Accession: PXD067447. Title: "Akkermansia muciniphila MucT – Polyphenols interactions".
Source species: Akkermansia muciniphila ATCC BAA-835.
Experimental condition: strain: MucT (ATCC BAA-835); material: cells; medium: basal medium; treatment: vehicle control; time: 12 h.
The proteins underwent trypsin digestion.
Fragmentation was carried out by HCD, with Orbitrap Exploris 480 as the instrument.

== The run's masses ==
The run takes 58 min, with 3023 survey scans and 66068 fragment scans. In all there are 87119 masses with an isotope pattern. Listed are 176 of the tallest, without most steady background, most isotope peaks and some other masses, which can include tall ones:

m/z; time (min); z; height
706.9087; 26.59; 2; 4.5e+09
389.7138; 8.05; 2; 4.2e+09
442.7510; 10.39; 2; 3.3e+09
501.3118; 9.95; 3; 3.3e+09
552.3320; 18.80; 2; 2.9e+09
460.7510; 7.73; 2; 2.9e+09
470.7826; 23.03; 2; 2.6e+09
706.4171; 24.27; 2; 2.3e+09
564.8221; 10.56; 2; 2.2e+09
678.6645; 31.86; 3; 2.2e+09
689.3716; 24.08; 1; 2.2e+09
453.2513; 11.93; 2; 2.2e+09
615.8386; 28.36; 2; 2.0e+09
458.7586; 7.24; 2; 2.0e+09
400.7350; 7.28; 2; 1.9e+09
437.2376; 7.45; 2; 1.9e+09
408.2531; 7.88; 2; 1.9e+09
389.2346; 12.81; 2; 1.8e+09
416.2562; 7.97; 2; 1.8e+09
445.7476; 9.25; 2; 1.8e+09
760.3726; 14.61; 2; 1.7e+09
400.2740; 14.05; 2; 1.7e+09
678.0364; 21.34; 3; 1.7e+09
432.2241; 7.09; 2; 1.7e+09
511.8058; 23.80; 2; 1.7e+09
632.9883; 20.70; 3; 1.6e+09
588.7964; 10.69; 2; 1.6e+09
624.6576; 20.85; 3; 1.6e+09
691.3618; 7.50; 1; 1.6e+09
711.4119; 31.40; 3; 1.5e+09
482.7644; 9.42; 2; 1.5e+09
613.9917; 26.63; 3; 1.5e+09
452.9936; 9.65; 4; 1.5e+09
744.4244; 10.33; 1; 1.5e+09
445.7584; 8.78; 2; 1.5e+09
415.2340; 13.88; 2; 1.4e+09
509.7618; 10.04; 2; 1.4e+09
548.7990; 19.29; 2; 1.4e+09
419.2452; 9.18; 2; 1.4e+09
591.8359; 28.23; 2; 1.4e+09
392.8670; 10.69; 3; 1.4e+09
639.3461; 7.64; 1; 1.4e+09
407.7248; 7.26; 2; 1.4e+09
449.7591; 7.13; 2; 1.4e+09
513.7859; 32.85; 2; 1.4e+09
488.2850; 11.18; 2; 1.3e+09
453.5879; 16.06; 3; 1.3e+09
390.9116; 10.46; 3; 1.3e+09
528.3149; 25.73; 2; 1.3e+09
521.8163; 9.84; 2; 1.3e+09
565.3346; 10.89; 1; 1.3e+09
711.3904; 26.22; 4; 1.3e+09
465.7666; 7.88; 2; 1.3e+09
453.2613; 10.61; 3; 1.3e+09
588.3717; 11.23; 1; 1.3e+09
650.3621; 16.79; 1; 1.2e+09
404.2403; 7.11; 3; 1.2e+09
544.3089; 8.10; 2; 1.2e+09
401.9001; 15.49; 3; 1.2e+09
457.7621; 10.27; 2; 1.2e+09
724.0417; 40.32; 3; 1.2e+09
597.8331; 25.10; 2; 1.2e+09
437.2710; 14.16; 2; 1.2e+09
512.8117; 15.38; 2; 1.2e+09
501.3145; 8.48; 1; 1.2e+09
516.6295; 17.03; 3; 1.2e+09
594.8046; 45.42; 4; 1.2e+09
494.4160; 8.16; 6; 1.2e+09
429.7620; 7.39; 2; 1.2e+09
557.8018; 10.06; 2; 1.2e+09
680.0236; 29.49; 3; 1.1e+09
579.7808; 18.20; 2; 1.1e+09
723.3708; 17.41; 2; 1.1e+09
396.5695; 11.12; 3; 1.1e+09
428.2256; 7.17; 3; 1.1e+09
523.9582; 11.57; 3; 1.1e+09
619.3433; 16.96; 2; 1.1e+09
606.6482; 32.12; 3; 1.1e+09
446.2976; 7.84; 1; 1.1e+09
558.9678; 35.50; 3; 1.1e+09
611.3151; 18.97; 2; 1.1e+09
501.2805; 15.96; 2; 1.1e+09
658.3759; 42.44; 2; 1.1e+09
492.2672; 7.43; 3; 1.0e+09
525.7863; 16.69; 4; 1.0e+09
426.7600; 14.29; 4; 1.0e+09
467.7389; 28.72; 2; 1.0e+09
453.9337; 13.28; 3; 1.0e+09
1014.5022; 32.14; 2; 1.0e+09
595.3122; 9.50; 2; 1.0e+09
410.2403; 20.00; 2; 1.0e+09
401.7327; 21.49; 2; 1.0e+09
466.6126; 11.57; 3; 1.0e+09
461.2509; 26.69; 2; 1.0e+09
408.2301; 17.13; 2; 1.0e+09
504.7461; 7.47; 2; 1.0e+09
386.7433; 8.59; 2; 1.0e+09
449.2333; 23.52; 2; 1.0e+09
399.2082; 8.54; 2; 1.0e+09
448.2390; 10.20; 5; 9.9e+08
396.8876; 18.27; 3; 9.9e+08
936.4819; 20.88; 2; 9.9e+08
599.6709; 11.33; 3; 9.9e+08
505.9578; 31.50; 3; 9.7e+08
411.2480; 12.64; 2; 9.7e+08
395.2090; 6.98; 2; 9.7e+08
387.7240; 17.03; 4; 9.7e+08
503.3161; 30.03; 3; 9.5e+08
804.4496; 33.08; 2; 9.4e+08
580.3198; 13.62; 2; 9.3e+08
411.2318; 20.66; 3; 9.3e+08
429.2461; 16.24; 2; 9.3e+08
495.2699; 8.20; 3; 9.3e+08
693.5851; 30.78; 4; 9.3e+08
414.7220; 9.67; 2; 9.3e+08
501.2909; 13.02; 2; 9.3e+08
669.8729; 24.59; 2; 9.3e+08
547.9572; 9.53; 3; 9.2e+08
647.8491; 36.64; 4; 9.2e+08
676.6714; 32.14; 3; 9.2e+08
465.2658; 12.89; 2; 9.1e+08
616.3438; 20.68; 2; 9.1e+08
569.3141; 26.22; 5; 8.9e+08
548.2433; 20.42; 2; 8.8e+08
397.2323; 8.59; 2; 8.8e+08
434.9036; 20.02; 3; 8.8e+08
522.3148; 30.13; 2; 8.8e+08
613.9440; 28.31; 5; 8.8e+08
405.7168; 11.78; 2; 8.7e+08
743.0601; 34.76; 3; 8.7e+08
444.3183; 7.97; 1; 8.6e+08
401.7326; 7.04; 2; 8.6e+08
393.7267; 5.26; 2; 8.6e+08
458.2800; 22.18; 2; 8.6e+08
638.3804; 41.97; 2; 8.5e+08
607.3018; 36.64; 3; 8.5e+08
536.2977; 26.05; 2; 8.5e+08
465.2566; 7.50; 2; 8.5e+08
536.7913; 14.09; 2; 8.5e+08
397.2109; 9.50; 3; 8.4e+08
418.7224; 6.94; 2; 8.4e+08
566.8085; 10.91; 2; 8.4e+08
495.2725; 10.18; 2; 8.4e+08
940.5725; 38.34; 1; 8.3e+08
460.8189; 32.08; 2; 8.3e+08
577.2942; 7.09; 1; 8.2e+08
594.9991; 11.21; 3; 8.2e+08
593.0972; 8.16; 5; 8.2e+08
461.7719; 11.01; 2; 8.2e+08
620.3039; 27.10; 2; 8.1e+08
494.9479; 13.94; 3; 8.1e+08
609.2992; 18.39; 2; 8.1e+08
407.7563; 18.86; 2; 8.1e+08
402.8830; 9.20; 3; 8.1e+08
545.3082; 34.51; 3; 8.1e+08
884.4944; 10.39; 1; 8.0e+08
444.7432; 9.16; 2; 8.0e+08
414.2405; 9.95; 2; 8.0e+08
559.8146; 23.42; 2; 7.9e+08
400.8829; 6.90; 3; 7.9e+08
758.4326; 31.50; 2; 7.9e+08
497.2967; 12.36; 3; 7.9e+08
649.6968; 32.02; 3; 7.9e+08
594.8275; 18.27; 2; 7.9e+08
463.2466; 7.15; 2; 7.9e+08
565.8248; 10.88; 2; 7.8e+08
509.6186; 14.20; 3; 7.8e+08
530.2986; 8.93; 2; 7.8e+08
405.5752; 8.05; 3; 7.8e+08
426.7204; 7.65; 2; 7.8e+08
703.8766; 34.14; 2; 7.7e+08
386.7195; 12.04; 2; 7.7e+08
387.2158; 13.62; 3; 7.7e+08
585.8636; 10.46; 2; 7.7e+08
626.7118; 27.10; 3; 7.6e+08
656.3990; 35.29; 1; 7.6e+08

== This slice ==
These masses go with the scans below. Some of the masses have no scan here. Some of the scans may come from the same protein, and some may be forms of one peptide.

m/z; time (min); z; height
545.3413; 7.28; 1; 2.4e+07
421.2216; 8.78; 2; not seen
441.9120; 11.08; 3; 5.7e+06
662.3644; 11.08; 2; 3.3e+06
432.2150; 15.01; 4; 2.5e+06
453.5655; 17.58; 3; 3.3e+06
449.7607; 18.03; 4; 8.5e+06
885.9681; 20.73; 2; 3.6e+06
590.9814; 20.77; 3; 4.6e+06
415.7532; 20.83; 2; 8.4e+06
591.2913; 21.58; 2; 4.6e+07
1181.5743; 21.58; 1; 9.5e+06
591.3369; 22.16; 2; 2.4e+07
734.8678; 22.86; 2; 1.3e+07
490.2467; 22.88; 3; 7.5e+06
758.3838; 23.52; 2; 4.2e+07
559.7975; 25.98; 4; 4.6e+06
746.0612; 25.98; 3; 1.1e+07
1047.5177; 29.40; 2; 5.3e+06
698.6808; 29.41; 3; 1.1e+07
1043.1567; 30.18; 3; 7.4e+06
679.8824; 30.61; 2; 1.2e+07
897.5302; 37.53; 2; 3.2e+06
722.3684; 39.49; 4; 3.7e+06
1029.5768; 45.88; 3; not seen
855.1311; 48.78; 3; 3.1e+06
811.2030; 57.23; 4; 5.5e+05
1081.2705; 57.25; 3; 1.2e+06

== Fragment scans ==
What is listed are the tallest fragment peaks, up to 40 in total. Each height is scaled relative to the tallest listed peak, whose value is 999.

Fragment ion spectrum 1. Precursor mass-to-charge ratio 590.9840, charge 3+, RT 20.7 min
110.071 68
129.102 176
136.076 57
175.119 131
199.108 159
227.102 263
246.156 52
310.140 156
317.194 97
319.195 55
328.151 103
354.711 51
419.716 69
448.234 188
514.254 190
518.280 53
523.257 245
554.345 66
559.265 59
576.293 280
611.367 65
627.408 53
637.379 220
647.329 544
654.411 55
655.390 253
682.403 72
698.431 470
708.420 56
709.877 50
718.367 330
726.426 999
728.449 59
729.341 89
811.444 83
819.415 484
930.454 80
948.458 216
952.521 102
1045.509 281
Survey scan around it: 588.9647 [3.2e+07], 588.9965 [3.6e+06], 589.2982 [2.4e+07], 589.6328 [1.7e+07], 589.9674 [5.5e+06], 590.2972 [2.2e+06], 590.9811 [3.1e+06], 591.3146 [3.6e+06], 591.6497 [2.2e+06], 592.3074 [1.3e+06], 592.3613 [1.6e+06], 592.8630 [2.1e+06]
Marked peaks: y1 +R = 175.119, y2 +A = 246.156, y3 +A = 317.194, y4 +M = 448.234, y5 +Q = 576.293, y6 +A = 647.329, y7 +A = 718.367, y8 +T = 819.415, y9 +E = 948.458, y10 +P = 1045.509, y10^2+ = 523.257, b6 = 554.345, b7 +T = 655.390, b8 +A = 726.426, b10 +PE = 952.521, y5-NH3 = 559.265, y9-H2O = 930.454, y10-H2O^2+ = 514.254, b7-H2O = 637.379, b7-H2O^2+ = 319.195, b8-H2O = 708.420, b8-H2O^2+ = 354.711, b11-H2O^2+ = 518.280, a8 = 698.431, int. PE-CO = 199.108, int. PE = 227.102, int. PET-H2O = 310.140, int. PET = 328.151
Best match: VRGALGTAPETAAQMAAR (99%)
Protein: Glucose-6-phosphate isomerase (pgi, B2UNS2)

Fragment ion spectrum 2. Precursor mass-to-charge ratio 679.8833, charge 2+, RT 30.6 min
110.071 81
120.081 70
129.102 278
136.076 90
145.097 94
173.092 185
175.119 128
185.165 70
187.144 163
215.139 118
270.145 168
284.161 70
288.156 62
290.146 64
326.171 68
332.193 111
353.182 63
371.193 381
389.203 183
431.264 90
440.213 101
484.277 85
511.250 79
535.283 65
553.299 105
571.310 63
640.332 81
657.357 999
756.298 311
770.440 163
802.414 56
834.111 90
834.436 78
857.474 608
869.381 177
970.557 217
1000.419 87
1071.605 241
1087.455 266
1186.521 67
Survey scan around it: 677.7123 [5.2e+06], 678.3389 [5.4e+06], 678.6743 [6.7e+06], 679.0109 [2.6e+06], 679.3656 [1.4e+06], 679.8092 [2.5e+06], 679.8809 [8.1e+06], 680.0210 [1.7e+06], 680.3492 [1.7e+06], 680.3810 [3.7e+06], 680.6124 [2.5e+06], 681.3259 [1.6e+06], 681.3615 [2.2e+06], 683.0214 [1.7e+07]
Marked peaks: y3 +NAK = 332.193, y4 +V = 431.264, y6 +PE = 657.357, y7 +I = 770.440, y8 +S = 857.474, y9 +I = 970.557, y10 +T = 1071.605, b3 +SSI = 288.156, b4 +T = 389.203, y1-H2O = 129.102, y6-NH3 = 640.332, b3-H2O = 270.145, b4-H2O = 371.193, b5-H2O = 484.277, b6-H2O = 571.310, int. IT-CO = 187.144, int. IT = 215.139, int. PEV = 326.171, int. PEVN = 440.213, int. PEVNA = 511.250
Best match: SSITISIPEVNAK (99%)
Protein: Glucose-6-phosphate isomerase (pgi, B2UNS2)

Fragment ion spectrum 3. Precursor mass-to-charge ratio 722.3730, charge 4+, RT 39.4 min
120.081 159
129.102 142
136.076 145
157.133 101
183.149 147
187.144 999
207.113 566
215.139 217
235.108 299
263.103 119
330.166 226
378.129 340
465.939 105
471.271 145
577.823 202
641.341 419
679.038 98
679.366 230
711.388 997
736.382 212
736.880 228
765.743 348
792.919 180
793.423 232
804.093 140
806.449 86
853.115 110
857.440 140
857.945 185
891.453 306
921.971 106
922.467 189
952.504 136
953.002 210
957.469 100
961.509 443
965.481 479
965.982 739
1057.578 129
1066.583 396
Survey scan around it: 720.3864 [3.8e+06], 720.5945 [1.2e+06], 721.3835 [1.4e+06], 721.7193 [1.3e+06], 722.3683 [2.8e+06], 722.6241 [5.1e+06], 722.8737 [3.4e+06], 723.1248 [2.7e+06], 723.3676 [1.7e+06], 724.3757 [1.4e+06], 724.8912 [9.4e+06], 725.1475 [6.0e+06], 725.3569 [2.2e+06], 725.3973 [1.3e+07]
Marked peaks: y10^2+ = 577.823, y17^2+ = 961.509, y17^3+ = 641.341, y18^3+ +L = 679.038, y19^2+ +P = 1066.583, y19^3+ = 711.388, y20^3+ +Y = 765.743, y21^3+ +D = 804.093, y22^3+ +F = 853.115, y23^3+ +D = 891.453, b2 +TI = 215.139, b3 +D = 330.166, y17-H2O^2+ = 952.504, y17-NH3^2+ = 953.002, y19-H2O^2+ = 1057.578, a2 = 187.144, int. DF-CO = 235.108, int. DF = 263.103, int. DFD = 378.129, int. PLPEEL = 679.366, imm. F = 120.081, imm. Y = 136.076
Best match: TIDFDYPLPEELIADRPLPDRSASR (90%)
Protein: S-adenosylmethionine:tRNA ribosyltransferase-isomerase (queA, B2UQ15)

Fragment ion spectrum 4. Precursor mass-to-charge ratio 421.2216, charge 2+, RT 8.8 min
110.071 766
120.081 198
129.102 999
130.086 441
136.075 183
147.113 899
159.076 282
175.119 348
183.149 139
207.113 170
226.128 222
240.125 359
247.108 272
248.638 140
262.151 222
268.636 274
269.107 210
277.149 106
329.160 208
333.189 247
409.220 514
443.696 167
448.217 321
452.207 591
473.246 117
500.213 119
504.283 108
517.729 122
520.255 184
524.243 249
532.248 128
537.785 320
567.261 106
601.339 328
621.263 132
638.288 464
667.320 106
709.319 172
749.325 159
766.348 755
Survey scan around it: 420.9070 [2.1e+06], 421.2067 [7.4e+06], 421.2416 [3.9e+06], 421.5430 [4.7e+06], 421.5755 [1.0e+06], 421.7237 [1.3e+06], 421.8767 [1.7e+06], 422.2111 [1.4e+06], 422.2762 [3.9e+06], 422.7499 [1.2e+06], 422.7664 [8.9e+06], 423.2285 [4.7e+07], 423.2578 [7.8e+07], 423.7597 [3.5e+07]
Marked peaks: y1 +R = 175.119, y4 +MVD = 520.255, y5^2+ +H = 329.160, b6 = 667.320, imm. H = 110.071
Best match: IAHMVDR (90%)
Protein: DNA 3'-5' helicase (Amuc_0971, B2UQR8)
Looks chimeric with: KVMHGANDFSR [z=3] - y2 = 262.151, y3 = 409.220, y4 = 524.243, y5 = 638.288, y7 = 766.348

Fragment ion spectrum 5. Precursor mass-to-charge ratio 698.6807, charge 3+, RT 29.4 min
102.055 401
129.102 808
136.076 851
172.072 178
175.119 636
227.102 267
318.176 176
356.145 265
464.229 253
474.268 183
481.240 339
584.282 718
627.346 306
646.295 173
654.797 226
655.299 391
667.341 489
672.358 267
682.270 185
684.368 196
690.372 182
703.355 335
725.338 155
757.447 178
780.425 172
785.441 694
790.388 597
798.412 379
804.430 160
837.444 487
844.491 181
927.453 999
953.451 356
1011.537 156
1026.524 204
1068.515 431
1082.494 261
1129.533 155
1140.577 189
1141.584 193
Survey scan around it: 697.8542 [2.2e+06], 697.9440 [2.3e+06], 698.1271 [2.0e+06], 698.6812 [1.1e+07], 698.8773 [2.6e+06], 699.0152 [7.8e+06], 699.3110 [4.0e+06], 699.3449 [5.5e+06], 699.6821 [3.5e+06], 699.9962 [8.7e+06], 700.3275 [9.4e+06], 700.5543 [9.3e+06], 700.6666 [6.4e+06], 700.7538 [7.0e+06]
Marked peaks: y3 +GNK = 318.176, y4 +Y = 481.240, y6 +SV = 667.341, y7 +I = 780.425, y8 +G = 837.444, y10 +CQ = 1068.515, b5 = 627.346, b6 +G = 684.368, b7 +N = 798.412, b8 +E = 927.453, b8^2+ = 464.229, b9 +V = 1026.524, b10 +C = 1129.533, y1-H2O = 129.102, y14-H2O^2+ = 725.338, int. GN = 172.072, imm. E = 102.055, imm. Y = 136.076
Best match: RLDLEGNEVCQGISVYGNK (99%)
Protein: Glucose-6-phosphate isomerase (pgi, B2UNS2)

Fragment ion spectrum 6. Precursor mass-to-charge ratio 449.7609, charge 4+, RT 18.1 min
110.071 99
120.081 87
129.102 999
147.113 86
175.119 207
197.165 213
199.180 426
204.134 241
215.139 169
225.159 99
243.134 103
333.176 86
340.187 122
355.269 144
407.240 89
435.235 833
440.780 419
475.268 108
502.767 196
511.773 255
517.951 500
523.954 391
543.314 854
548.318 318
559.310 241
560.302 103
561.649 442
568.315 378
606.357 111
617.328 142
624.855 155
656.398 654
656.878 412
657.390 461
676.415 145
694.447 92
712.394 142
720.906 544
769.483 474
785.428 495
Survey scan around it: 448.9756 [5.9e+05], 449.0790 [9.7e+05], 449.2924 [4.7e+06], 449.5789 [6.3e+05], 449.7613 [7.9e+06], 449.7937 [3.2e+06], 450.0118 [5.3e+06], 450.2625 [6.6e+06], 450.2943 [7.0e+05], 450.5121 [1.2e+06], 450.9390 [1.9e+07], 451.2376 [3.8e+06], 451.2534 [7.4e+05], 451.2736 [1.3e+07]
Marked peaks: y1 +R = 175.119, y3 +PY = 435.235, y4 +I = 548.318, y5 +K = 676.415, y6^2+ +H = 407.240, y9^2+ +LRE = 606.357, y10^2+ +T = 656.878, y11^2+ +Q = 720.906, y12^2+ +E = 785.428, y12^3+ = 523.954, y13^3+ +I = 561.649, b10^2+ = 624.855, y11-NH3^2+ = 712.394, a2 = 199.180, imm. H = 110.071
Best match: IIEQTLREHKIPYR (99%)
Protein: DNA 3'-5' helicase (Amuc_0971, B2UQR8)
Looks chimeric with: KLLPLEGK [z=2] - y1 = 147.113, y2 = 204.134, y3 = 333.176, b3 = 355.269, y5 = 543.314, y6 = 656.398, b6 = 694.447, y7 = 769.483

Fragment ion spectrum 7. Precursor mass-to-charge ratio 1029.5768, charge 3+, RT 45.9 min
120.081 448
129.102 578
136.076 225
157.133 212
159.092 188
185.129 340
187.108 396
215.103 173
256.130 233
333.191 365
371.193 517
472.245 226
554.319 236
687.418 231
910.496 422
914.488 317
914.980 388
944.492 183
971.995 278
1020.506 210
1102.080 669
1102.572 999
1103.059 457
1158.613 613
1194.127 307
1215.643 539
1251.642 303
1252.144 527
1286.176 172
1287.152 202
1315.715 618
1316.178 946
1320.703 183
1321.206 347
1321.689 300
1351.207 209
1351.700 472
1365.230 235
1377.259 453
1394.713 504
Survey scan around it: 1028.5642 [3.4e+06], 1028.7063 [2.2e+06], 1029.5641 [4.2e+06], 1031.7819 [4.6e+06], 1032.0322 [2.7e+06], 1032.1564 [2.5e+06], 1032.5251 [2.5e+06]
Marked peaks: y2 +WK = 333.191, b20^2+ = 1102.080, b21^2+ +L = 1158.613, b22^2+ +N = 1215.643, b24^2+ +PL = 1320.703, b25^2+ +L = 1377.259, y1-H2O = 129.102, y23-H2O^2+ = 1351.207, y23-NH3^2+ = 1351.700, imm. F = 120.081, imm. Y = 136.076, imm. W = 159.092, b20^2+ isotope = 1102.572, b24^2+ isotope = 1321.206
Best match: VVPARYFSNDGSIEIVRAEVLNPLLWK via the M+1 peak (60%)
Protein: S-adenosylmethionine:tRNA ribosyltransferase-isomerase (queA, B2UQ15), if the peptide is right

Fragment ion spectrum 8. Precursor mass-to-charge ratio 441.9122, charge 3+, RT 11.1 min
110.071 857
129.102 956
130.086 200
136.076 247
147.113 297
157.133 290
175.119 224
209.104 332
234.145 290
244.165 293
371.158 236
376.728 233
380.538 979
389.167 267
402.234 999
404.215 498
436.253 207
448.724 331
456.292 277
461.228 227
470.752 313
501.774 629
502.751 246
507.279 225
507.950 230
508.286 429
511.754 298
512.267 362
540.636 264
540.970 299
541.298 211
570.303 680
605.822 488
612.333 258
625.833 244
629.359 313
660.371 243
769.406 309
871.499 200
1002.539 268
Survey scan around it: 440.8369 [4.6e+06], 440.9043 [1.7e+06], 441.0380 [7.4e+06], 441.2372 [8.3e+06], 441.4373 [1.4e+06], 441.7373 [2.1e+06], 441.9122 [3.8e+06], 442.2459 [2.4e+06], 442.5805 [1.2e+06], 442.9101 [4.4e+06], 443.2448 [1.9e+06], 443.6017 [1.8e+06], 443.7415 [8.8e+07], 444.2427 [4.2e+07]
Marked peaks: y1 +K = 147.113, y2 +P = 244.165, y8 = 871.499, y8^2+ = 436.253, y9 +M = 1002.539, y9^2+ = 501.774, y10^2+ +H = 570.303, y10^3+ = 380.538, y11^2+ +A = 605.822, y11^3+ = 404.215, y1-H2O = 129.102, y1-NH3 = 130.086, a2 = 157.133, imm. H = 110.071
Best match: IAHMVDRGISPK (99%)
Protein: DNA 3'-5' helicase (Amuc_0971, B2UQR8)

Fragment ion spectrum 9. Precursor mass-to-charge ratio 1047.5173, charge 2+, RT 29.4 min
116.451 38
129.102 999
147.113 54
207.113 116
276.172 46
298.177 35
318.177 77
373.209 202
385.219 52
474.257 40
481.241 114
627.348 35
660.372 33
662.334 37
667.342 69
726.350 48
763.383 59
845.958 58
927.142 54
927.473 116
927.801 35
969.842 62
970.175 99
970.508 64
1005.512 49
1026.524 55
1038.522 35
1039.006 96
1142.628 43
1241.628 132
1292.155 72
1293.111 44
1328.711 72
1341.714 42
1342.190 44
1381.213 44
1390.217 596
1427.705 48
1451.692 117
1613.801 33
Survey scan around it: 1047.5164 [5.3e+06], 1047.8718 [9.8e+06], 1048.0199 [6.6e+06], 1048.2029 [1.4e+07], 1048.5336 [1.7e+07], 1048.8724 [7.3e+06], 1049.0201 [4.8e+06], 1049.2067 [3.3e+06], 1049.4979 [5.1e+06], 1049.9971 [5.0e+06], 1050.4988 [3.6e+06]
Same neutral mass as scan 5, in a different charge state and at about the same time. Recurring here: scan 5's b5, b9, y3, y4 and y6.
Marked peaks: y1 +K = 147.113, y3 +GN = 318.177, y4 +Y = 481.241, y6 +SV = 667.342, b3 +RLD = 385.219, b5 +LE = 627.348, b9 = 1026.524, b13 = 1427.705, b15 +SV = 1613.801, y1-H2O = 129.102, y9-H2O^2+ = 474.257, parent-H2O^2+ = 1038.522, parent-NH3^2+ = 1039.006
Best match: RLDLEGNEVCQGISVYGNK (90%)
Protein: Glucose-6-phosphate isomerase (pgi, B2UNS2)
Looks chimeric with: SFKPVTPSNRYKVWPSFDEITTSTPEK [z=3] - y3 = 373.209, b6 = 660.372, y6 = 662.334, y7 = 763.383, y9 = 1005.512, y13 = 1451.692

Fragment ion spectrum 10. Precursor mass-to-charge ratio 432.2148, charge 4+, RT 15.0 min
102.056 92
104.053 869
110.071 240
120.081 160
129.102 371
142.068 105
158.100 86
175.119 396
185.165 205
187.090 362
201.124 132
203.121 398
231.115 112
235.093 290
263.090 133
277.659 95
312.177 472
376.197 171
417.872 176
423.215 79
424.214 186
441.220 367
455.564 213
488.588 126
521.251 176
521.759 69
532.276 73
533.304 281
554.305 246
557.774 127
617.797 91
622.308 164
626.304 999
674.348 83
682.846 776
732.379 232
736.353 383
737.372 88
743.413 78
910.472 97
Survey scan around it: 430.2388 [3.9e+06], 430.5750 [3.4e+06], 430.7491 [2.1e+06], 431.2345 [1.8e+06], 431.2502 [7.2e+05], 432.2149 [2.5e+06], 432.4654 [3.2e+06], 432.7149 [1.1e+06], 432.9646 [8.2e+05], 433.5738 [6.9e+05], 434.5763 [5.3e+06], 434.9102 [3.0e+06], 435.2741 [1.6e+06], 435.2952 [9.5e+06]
Marked peaks: y1 +R = 175.119, y2 +H = 312.177, y3 +E = 441.220, y4 +I = 554.305, y4^2+ = 277.659, y9^2+ = 557.774, y10^2+ +H = 626.304, y10^3+ = 417.872, y11^2+ +I = 682.846, y11^3+ = 455.564, y12^2+ +V = 732.379, y12^3+ = 488.588, b2 +MM = 263.090, b9^2+ = 521.251, y10-NH3^2+ = 617.797, a2 = 235.093, int. MV-CO = 203.121, int. MV = 231.115, imm. E = 102.056, imm. M = 104.053, imm. H = 110.071
Best match: MMVIHRDTGMIEHR (99%)
Protein: S-adenosylmethionine:tRNA ribosyltransferase-isomerase (queA, B2UQ15)

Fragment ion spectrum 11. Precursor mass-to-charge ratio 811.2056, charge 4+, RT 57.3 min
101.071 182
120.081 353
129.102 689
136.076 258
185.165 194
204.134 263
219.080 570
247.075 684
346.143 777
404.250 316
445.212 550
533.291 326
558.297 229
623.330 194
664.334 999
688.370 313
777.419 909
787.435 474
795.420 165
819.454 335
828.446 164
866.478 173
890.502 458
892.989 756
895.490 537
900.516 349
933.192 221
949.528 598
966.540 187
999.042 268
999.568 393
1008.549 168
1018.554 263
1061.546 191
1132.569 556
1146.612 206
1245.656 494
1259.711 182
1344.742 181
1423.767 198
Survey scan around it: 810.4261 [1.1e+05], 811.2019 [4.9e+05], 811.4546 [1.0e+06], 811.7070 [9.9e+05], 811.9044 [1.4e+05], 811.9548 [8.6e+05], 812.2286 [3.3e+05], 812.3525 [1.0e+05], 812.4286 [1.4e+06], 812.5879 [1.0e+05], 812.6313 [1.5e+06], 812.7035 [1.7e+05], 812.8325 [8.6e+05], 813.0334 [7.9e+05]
Marked peaks: y2 +GK = 204.134, y4 +SL = 404.250, y5 +E = 533.291, y6 +M = 664.334, y7 +I = 777.419, y8 +L = 890.502, y9 +Q = 1018.554, y10 +Q = 1146.612, y11 +L = 1259.711, y14^2+ +SKY = 819.454, y15^2+ +F = 892.989, y16^2+ +L = 949.528, y23^3+ = 895.490, y24^3+ +L = 933.192, b2 +DM = 247.075, b3 +V = 346.143, b4 +V = 445.212, b5 +L = 558.297, b9 = 1061.546, b10 +A = 1132.569, b11 +L = 1245.656, b11^2+ = 623.330, b12 +V = 1344.742, y1-H2O = 129.102, a2 = 219.080, int. PYKDAL = 688.370, imm. Q = 101.071, imm. F = 120.081, imm. Y = 136.076
Best match: DMVVLPYKDALVLFSKYLQQLIMESLGK (90%)
Protein: Glucose-6-phosphate isomerase (pgi, B2UNS2)

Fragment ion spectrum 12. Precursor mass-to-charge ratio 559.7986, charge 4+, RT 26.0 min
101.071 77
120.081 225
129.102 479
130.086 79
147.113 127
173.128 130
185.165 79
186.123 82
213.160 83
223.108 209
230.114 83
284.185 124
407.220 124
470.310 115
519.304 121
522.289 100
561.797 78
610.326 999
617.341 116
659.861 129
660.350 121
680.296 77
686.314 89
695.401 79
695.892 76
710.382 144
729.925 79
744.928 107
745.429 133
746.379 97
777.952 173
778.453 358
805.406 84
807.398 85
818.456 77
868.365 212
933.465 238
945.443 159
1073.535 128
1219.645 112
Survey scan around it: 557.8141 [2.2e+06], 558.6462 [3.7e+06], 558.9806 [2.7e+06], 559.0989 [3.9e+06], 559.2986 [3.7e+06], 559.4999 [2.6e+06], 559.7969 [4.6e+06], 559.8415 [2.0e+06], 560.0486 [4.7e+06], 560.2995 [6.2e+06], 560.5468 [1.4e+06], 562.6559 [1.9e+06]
Marked peaks: y1 +K = 147.113, y9^2+ = 561.797, y10 +P = 1219.645, y10^2+ = 610.326, y10^3+ = 407.220, y11^2+ +V = 659.861, y12^2+ +T = 710.382, y1-H2O = 129.102, y1-NH3 = 130.086, b6-H2O = 686.314, imm. Q = 101.071
Best match: EMTQLTLTVPYNDREAVKK (60%); alternatively EMTQLTITVPYNDREAVKK (30%)
Protein: Glutamate-1-semialdehyde 2,1-aminomutase (hemL, B2UNE3)

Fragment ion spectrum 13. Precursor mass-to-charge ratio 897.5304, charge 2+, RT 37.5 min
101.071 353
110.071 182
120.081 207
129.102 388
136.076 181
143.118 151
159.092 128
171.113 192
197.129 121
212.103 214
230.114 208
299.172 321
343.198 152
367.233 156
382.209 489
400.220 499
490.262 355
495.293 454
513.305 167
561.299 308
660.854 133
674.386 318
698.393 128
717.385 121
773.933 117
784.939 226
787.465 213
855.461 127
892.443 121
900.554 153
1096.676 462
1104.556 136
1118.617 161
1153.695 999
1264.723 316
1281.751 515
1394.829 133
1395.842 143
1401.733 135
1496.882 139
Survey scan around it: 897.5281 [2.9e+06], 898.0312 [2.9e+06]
Marked peaks: y6 = 490.262, y7 +A = 561.299, y8 +L = 674.386, y9 +I = 787.465, y10 +L = 900.554, y12 +PV = 1096.676, y13 +G = 1153.695, y14 +Q = 1281.751, y15 +L = 1394.829, b2 +AV = 171.113, b3 +Q = 299.172, b4 +T = 400.220, b5 +L = 513.305, y1-H2O = 129.102, y14-NH3 = 1264.723, b4-H2O = 382.209, b5-H2O = 495.293, a2 = 143.118, int. PV = 197.129, int. QT-H2O = 212.103, int. QT = 230.114, int. QTL = 343.198, int. GPVL = 367.233, imm. Q = 101.071, y15 isotope = 1395.842
Best match: AVQTLQGPVLILAGAGTGK (99%)
Protein: DNA 3'-5' helicase (Amuc_0971, B2UQR8)

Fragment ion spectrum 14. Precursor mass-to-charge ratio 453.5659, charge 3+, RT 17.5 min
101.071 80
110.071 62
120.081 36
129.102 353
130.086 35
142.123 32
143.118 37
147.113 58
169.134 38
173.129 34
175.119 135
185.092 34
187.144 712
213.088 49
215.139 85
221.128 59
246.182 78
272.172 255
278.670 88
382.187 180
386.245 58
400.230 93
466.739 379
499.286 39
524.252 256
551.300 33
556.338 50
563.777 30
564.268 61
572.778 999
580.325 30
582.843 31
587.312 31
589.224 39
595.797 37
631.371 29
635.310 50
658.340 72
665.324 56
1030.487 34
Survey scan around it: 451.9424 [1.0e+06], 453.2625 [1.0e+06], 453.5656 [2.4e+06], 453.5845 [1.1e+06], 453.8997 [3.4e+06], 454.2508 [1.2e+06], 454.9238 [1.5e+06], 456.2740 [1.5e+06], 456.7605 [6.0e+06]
Marked peaks: y1 +R = 175.119, y4 +PGA = 400.230, y5^2+ +R = 278.670, y8^2+ +NFD = 466.739, y9^2+ +D = 524.252, y10^2+ +P = 572.778, y10^3+ = 382.187, b2 +TI = 215.139, y10-H2O^2+ = 563.777, y10-NH3^2+ = 564.268, a2 = 187.144, int. PD-CO = 185.092, int. PD = 213.088, int. PDNFD = 589.224, imm. F = 120.081
Best match: TIPDNFDRPGAR (99%)
Protein: Glycosyl transferase, WecB/TagA/CpsF family (Amuc_0879, B2UQH7)

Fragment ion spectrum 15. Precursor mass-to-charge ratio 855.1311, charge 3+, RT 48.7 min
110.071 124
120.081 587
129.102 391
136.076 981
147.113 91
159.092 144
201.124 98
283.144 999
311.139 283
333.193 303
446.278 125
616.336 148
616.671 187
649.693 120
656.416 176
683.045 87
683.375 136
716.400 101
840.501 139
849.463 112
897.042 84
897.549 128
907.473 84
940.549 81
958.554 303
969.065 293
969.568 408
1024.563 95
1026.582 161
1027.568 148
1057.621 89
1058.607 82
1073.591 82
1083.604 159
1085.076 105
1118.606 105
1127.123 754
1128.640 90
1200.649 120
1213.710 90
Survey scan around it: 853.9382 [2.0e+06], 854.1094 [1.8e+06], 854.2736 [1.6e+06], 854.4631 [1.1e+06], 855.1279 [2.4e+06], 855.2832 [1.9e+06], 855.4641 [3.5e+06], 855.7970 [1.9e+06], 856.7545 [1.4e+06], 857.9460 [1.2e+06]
Marked peaks: y1 +K = 147.113, y2 +W = 333.193, y3 +L = 446.278, y5 +PL = 656.416, y14^2+ = 840.501, y15^2+ +I = 897.042, y16^2+ +S = 940.549, y17^2+ +G = 969.065, y18^2+ +D = 1026.582, y19^2+ +N = 1083.604, y20^2+ +S = 1127.123, y21^2+ +F = 1200.649, b2 +YF = 311.139, y1-H2O = 129.102, y20-NH3^2+ = 1118.606, a2 = 283.144, parent-NH3^3+ = 849.463, int. SI = 201.124, imm. F = 120.081, imm. Y = 136.076, imm. W = 159.092, y15^2+ isotope = 897.549, y17^2+ isotope = 969.568
Best match: YFSNDGSIEIVRAEVLNPLLWK (90%)
Protein: S-adenosylmethionine:tRNA ribosyltransferase-isomerase (queA, B2UQ15)

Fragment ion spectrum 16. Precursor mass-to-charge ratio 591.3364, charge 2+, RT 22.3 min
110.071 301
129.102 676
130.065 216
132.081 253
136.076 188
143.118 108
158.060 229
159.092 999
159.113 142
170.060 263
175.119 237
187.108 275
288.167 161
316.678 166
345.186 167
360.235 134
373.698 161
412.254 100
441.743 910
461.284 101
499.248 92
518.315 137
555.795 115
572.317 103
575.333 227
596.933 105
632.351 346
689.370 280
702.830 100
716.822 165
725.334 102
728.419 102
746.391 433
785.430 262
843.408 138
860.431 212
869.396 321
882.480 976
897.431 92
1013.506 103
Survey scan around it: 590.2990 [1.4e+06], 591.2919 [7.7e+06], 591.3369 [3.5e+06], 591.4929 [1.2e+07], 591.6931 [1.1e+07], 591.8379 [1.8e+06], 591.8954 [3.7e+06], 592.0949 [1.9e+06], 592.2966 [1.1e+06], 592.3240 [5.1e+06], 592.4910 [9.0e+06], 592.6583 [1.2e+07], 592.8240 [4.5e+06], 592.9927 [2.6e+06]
Marked peaks: y1 +R = 175.119, y5 = 572.317, y8 +GGV = 785.430, y9 +P = 882.480, y9^2+ = 441.743, b2 +SV = 187.108, a2 = 159.113
Best match: SVIPGGVNSPVR (99%)
Protein: Glutamate-1-semialdehyde 2,1-aminomutase (hemL, B2UNE3)
Looks chimeric with: WGGSEKGHVNYPHWSTVGLNGGGGGTGKR [z=5] - y3 = 360.235, y4 = 461.284, y7 = 632.351, y8 = 689.370, y9 = 746.391, y10 = 860.431

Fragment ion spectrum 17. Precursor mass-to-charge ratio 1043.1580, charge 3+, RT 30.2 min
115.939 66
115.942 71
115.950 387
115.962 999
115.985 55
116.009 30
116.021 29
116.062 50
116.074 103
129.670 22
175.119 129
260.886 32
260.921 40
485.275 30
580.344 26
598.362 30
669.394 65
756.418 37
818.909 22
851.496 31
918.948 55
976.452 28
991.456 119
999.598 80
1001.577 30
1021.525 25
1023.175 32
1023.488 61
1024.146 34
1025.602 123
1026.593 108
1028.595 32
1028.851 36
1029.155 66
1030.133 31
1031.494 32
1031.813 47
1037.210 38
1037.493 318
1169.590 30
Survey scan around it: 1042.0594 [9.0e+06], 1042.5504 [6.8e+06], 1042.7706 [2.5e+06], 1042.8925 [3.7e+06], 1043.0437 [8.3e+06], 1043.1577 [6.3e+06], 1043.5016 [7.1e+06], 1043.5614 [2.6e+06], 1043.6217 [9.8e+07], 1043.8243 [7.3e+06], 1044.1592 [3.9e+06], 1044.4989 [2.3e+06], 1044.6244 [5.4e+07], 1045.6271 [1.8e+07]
Marked peaks: none
Best match: unidentified

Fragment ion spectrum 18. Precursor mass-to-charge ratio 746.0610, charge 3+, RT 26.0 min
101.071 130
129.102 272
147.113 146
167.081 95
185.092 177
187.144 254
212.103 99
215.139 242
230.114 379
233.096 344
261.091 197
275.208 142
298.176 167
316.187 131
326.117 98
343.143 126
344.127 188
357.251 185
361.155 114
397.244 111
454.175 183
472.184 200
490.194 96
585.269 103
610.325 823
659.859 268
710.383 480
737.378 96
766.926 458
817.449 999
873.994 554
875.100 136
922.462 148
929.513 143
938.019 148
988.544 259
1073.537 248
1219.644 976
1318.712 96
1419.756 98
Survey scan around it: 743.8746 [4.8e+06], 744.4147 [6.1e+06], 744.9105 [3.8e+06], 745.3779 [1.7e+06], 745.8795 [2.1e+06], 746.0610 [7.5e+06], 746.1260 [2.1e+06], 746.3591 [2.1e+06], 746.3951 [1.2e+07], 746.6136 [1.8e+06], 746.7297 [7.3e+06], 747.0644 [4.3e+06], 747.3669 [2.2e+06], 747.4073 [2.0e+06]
Marked peaks: y1 +K = 147.113, y2 +K = 275.208, y10 = 1219.644, y10^2+ = 610.325, y11 +V = 1318.712, y11^2+ = 659.859, y12 +T = 1419.756, y12^2+ = 710.383, y13^2+ +L = 766.926, y14^2+ +T = 817.449, y15^2+ +L = 873.994, y16^2+ +Q = 938.019, y17^2+ +T = 988.544, b2 +EM = 261.091, b4 +TQ = 490.194, y1-H2O = 129.102, y3-NH3 = 357.251, y16-NH3^2+ = 929.513, b3-H2O = 344.127, b4-H2O = 472.184, b5-H2O = 585.269, a2 = 233.096, int. LT-CO = 187.144, int. TQ-H2O = 212.103, int. LT = 215.139, int. TQ = 230.114, int. TVP = 298.176, int. TLT = 316.187, int. MTQ-H2O = 343.143, int. MTQ = 361.155, imm. Q = 101.071
Best match: EMTQLTLTVPYNDREAVKK (65%); alternatively EMTQLTITVPYNDREAVKK (30%)
Protein: Glutamate-1-semialdehyde 2,1-aminomutase (hemL, B2UNE3)

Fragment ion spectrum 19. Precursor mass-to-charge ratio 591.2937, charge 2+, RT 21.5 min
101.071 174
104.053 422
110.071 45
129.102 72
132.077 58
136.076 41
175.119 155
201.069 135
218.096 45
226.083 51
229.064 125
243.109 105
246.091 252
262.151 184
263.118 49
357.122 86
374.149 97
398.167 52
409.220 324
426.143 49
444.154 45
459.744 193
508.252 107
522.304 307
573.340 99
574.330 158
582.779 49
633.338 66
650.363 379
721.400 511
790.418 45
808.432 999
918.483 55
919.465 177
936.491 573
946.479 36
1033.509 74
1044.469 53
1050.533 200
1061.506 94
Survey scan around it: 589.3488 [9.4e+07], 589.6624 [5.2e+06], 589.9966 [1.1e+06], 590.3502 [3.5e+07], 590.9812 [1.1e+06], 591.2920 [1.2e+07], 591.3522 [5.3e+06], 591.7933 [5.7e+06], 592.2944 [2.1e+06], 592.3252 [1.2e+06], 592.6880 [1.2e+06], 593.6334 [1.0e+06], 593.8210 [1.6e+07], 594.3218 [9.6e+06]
Marked peaks: y1 +R = 175.119, y2 +S = 262.151, y3 +F = 409.220, y4 +L = 522.304, y5 +Q = 650.363, y6 +A = 721.400, y7 +S = 808.432, y8 +Q = 936.491, y9 +N = 1050.533, b2 +MN = 246.091, b3 +Q = 374.149, y5-NH3 = 633.338, y7-H2O = 790.418, y8-H2O = 918.483, y8-NH3 = 919.465, y8-H2O^2+ = 459.744, y9-NH3 = 1033.509, b2-NH3 = 229.064, b3-NH3 = 357.122, b4-NH3 = 444.154, a2 = 218.096, parent-NH3^2+ = 582.779, int. NQ = 243.109, imm. Q = 101.071, imm. M = 104.053
Best match: MNQSAQLFSR (99%)
Protein: Glutamate-1-semialdehyde 2,1-aminomutase (hemL, B2UNE3)

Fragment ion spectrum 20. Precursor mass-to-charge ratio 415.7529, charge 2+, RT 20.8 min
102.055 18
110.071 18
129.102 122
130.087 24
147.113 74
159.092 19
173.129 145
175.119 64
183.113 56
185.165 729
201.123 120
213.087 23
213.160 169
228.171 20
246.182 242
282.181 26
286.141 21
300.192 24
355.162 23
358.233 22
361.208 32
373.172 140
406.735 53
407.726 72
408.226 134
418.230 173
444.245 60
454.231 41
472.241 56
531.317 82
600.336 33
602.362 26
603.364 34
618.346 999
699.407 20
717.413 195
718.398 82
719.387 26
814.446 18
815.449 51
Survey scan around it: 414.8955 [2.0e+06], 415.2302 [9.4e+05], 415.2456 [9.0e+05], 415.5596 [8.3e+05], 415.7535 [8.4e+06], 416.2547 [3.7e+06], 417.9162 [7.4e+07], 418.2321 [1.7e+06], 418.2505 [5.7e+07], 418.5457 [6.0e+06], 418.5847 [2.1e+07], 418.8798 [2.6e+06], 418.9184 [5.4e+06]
Marked peaks: y1 +K = 147.113, y2 +V = 246.182, y3 +D = 361.208, y4 +G = 418.230, y5 +I = 531.317, y6 +S = 618.346, y7 +V = 717.413, b2 +LV = 213.160, b3 +S = 300.192, y1-H2O = 129.102, y1-NH3 = 130.087, y2-H2O = 228.171, y6-H2O = 600.336, y7-H2O = 699.407, b3-H2O = 282.181, a2 = 185.165, int. SI-CO = 173.129, int. SI-H2O = 183.113, int. SI = 201.123, int. IGD = 286.141, int. SIGD = 373.172
Best match: LVSIGDVK (99%)
Protein: DNA 3'-5' helicase (Amuc_0971, B2UQR8)

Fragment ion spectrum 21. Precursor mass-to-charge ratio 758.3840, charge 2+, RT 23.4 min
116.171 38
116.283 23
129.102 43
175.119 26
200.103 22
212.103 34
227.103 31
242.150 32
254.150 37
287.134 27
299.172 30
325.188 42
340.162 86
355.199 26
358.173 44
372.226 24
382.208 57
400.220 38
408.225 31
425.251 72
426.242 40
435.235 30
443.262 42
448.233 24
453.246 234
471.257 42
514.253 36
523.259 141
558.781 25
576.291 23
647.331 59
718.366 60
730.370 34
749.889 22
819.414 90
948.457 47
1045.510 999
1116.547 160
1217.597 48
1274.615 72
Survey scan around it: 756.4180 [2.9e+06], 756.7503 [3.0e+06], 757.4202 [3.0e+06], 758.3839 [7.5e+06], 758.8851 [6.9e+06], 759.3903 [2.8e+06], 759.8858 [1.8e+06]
Compared with scan 1, this peptide measures about 255.18 Da lighter. Shared peaks include that scan's y4, y5, y6, y7, y8, y9, y10 and y10^2+. Shifted by that mass: scan 1's b6 to 299.172 (b4 here), b7 to 400.220 (b5 here), b8 to 471.257 (b6 here).
Marked peaks: y1 +R = 175.119, y4 +MAA = 448.233, y5 +Q = 576.291, y6 +A = 647.331, y7 +A = 718.366, y8 +T = 819.414, y9 +E = 948.457, y10 +P = 1045.510, y10^2+ = 523.259, y11 +A = 1116.547, y11^2+ = 558.781, y12 +T = 1217.597, y13 +G = 1274.615, b3 +GAL = 242.150, b4 +G = 299.172, b5 +T = 400.220, b6 +A = 471.257, y10-H2O^2+ = 514.253, b5-H2O = 382.208, b6-H2O = 453.246, a5 = 372.226, a6 = 443.262, int. AQ = 200.103, int. PE = 227.103
Best match: GALGTAPETAAQMAAR (99%)
Protein: Glucose-6-phosphate isomerase (pgi, B2UNS2)

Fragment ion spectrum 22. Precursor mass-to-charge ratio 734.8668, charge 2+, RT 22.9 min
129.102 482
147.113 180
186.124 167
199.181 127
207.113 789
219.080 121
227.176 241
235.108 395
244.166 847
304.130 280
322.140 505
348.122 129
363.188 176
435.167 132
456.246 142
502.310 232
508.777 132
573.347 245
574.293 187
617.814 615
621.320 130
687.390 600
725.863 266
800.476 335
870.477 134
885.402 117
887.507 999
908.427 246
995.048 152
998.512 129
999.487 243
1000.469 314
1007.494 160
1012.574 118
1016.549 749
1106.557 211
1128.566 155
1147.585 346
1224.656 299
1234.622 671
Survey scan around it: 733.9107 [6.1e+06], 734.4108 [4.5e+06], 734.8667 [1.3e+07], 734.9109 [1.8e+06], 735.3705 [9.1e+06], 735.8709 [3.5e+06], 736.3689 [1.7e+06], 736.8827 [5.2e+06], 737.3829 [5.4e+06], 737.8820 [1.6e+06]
Marked peaks: y1 +K = 147.113, y4 +AQR = 502.310, y5 +A = 573.347, y6 +N = 687.390, y7 +L = 800.476, y8 +S = 887.507, y9 +E = 1016.549, y9^2+ = 508.777, y10 +M = 1147.585, y10^2+ = 574.293, y11 +S = 1234.622, y11^2+ = 617.814, b2 +SF = 235.108, b3 +S = 322.140, y1-H2O = 129.102, y8-NH3 = 870.477, b3-H2O = 304.130, b4-H2O = 435.167, a2 = 207.113, parent-H2O^2+ = 725.863, int. SM = 219.080, int. SME = 348.122
Best match: SFSMESLNAAQRK (99%)
Protein: DNA 3'-5' helicase (Amuc_0971, B2UQR8)
Looks chimeric with: RFPGYATDVVTDK [z=2] - y3 = 363.188, b8 = 908.427, b9 = 1007.494, b10 = 1106.557

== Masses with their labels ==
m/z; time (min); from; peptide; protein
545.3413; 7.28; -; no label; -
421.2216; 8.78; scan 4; IAHMVDR; DNA 3'-5' helicase (B2UQR8)
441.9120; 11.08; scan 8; IAHMVDRGISPK; DNA 3'-5' helicase (B2UQR8)
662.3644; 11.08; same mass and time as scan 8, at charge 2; IAHMVDRGISPK; DNA 3'-5' helicase (B2UQR8)
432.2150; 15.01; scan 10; MMVIHRDTGMIEHR; queA
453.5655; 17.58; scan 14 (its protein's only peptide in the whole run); TIPDNFDRPGAR; Glycosyl transferase, WecB/TagA/CpsF family (B2UQH7) (rests on one peptide)
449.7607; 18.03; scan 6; IIEQTLREHKIPYR; DNA 3'-5' helicase (B2UQR8)
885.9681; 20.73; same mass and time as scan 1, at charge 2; VRGALGTAPETAAQMAAR; pgi
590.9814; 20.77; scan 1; VRGALGTAPETAAQMAAR; pgi
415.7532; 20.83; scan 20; LVSIGDVK; DNA 3'-5' helicase (B2UQR8)
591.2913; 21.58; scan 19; MNQSAQLFSR; hemL
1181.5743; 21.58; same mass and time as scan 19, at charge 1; MNQSAQLFSR; hemL
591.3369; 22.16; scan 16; SVIPGGVNSPVR; hemL
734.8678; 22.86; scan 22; SFSMESLNAAQRK; DNA 3'-5' helicase (B2UQR8)
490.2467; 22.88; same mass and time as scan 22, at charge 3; SFSMESLNAAQRK; DNA 3'-5' helicase (B2UQR8)
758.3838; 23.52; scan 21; GALGTAPETAAQMAAR; pgi
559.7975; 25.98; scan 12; EMTQLTLTVPYNDREAVKK (I or L uncertain); hemL
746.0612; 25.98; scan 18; EMTQLTLTVPYNDREAVKK (I or L uncertain); hemL
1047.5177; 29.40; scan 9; RLDLEGNEVCQGISVYGNK; pgi
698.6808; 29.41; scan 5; RLDLEGNEVCQGISVYGNK; pgi
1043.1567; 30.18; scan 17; no label; -
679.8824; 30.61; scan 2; SSITISIPEVNAK; pgi
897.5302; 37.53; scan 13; AVQTLQGPVLILAGAGTGK; DNA 3'-5' helicase (B2UQR8)
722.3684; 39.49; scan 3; TIDFDYPLPEELIADRPLPDRSASR; queA
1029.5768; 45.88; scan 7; VVPARYFSNDGSIEIVRAEVLNPLLWK via the M+1 peak (uncertain); queA, if the peptide is right
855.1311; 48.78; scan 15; YFSNDGSIEIVRAEVLNPLLWK; queA
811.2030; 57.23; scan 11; DMVVLPYKDALVLFSKYLQQLIMESLGK; pgi
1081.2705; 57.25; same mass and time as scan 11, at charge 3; DMVVLPYKDALVLFSKYLQQLIMESLGK; pgi

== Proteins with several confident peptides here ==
- Scans 1, 2, 5, 9, 11 and 21: 5 peptides of Glucose-6-phosphate isomerase (pgi, B2UNS2). These scans cover residues 292-338, 401-413 and 460-477 of its 515 residues.
- Scans 3, 10 and 15: 3 peptides of S-adenosylmethionine:tRNA ribosyltransferase-isomerase (queA, B2UQ15). These scans cover residues 7-45 and 72-93 of its 329 residues. Scan 7 may belong here too.
- Scans 4, 6, 8, 13, 20 and 22: 6 peptides of DNA 3'-5' helicase (Amuc_0971, B2UQR8). These scans cover residues 4-35, 43-54, 357-370 and 505-512 of its 668 residues.
- Scans 12, 16, 18 and 19: 3 peptides of Glutamate-1-semialdehyde 2,1-aminomutase (hemL, B2UNE3). These scans cover residues 1-10, 13-24 and 171-189 of its 426 residues.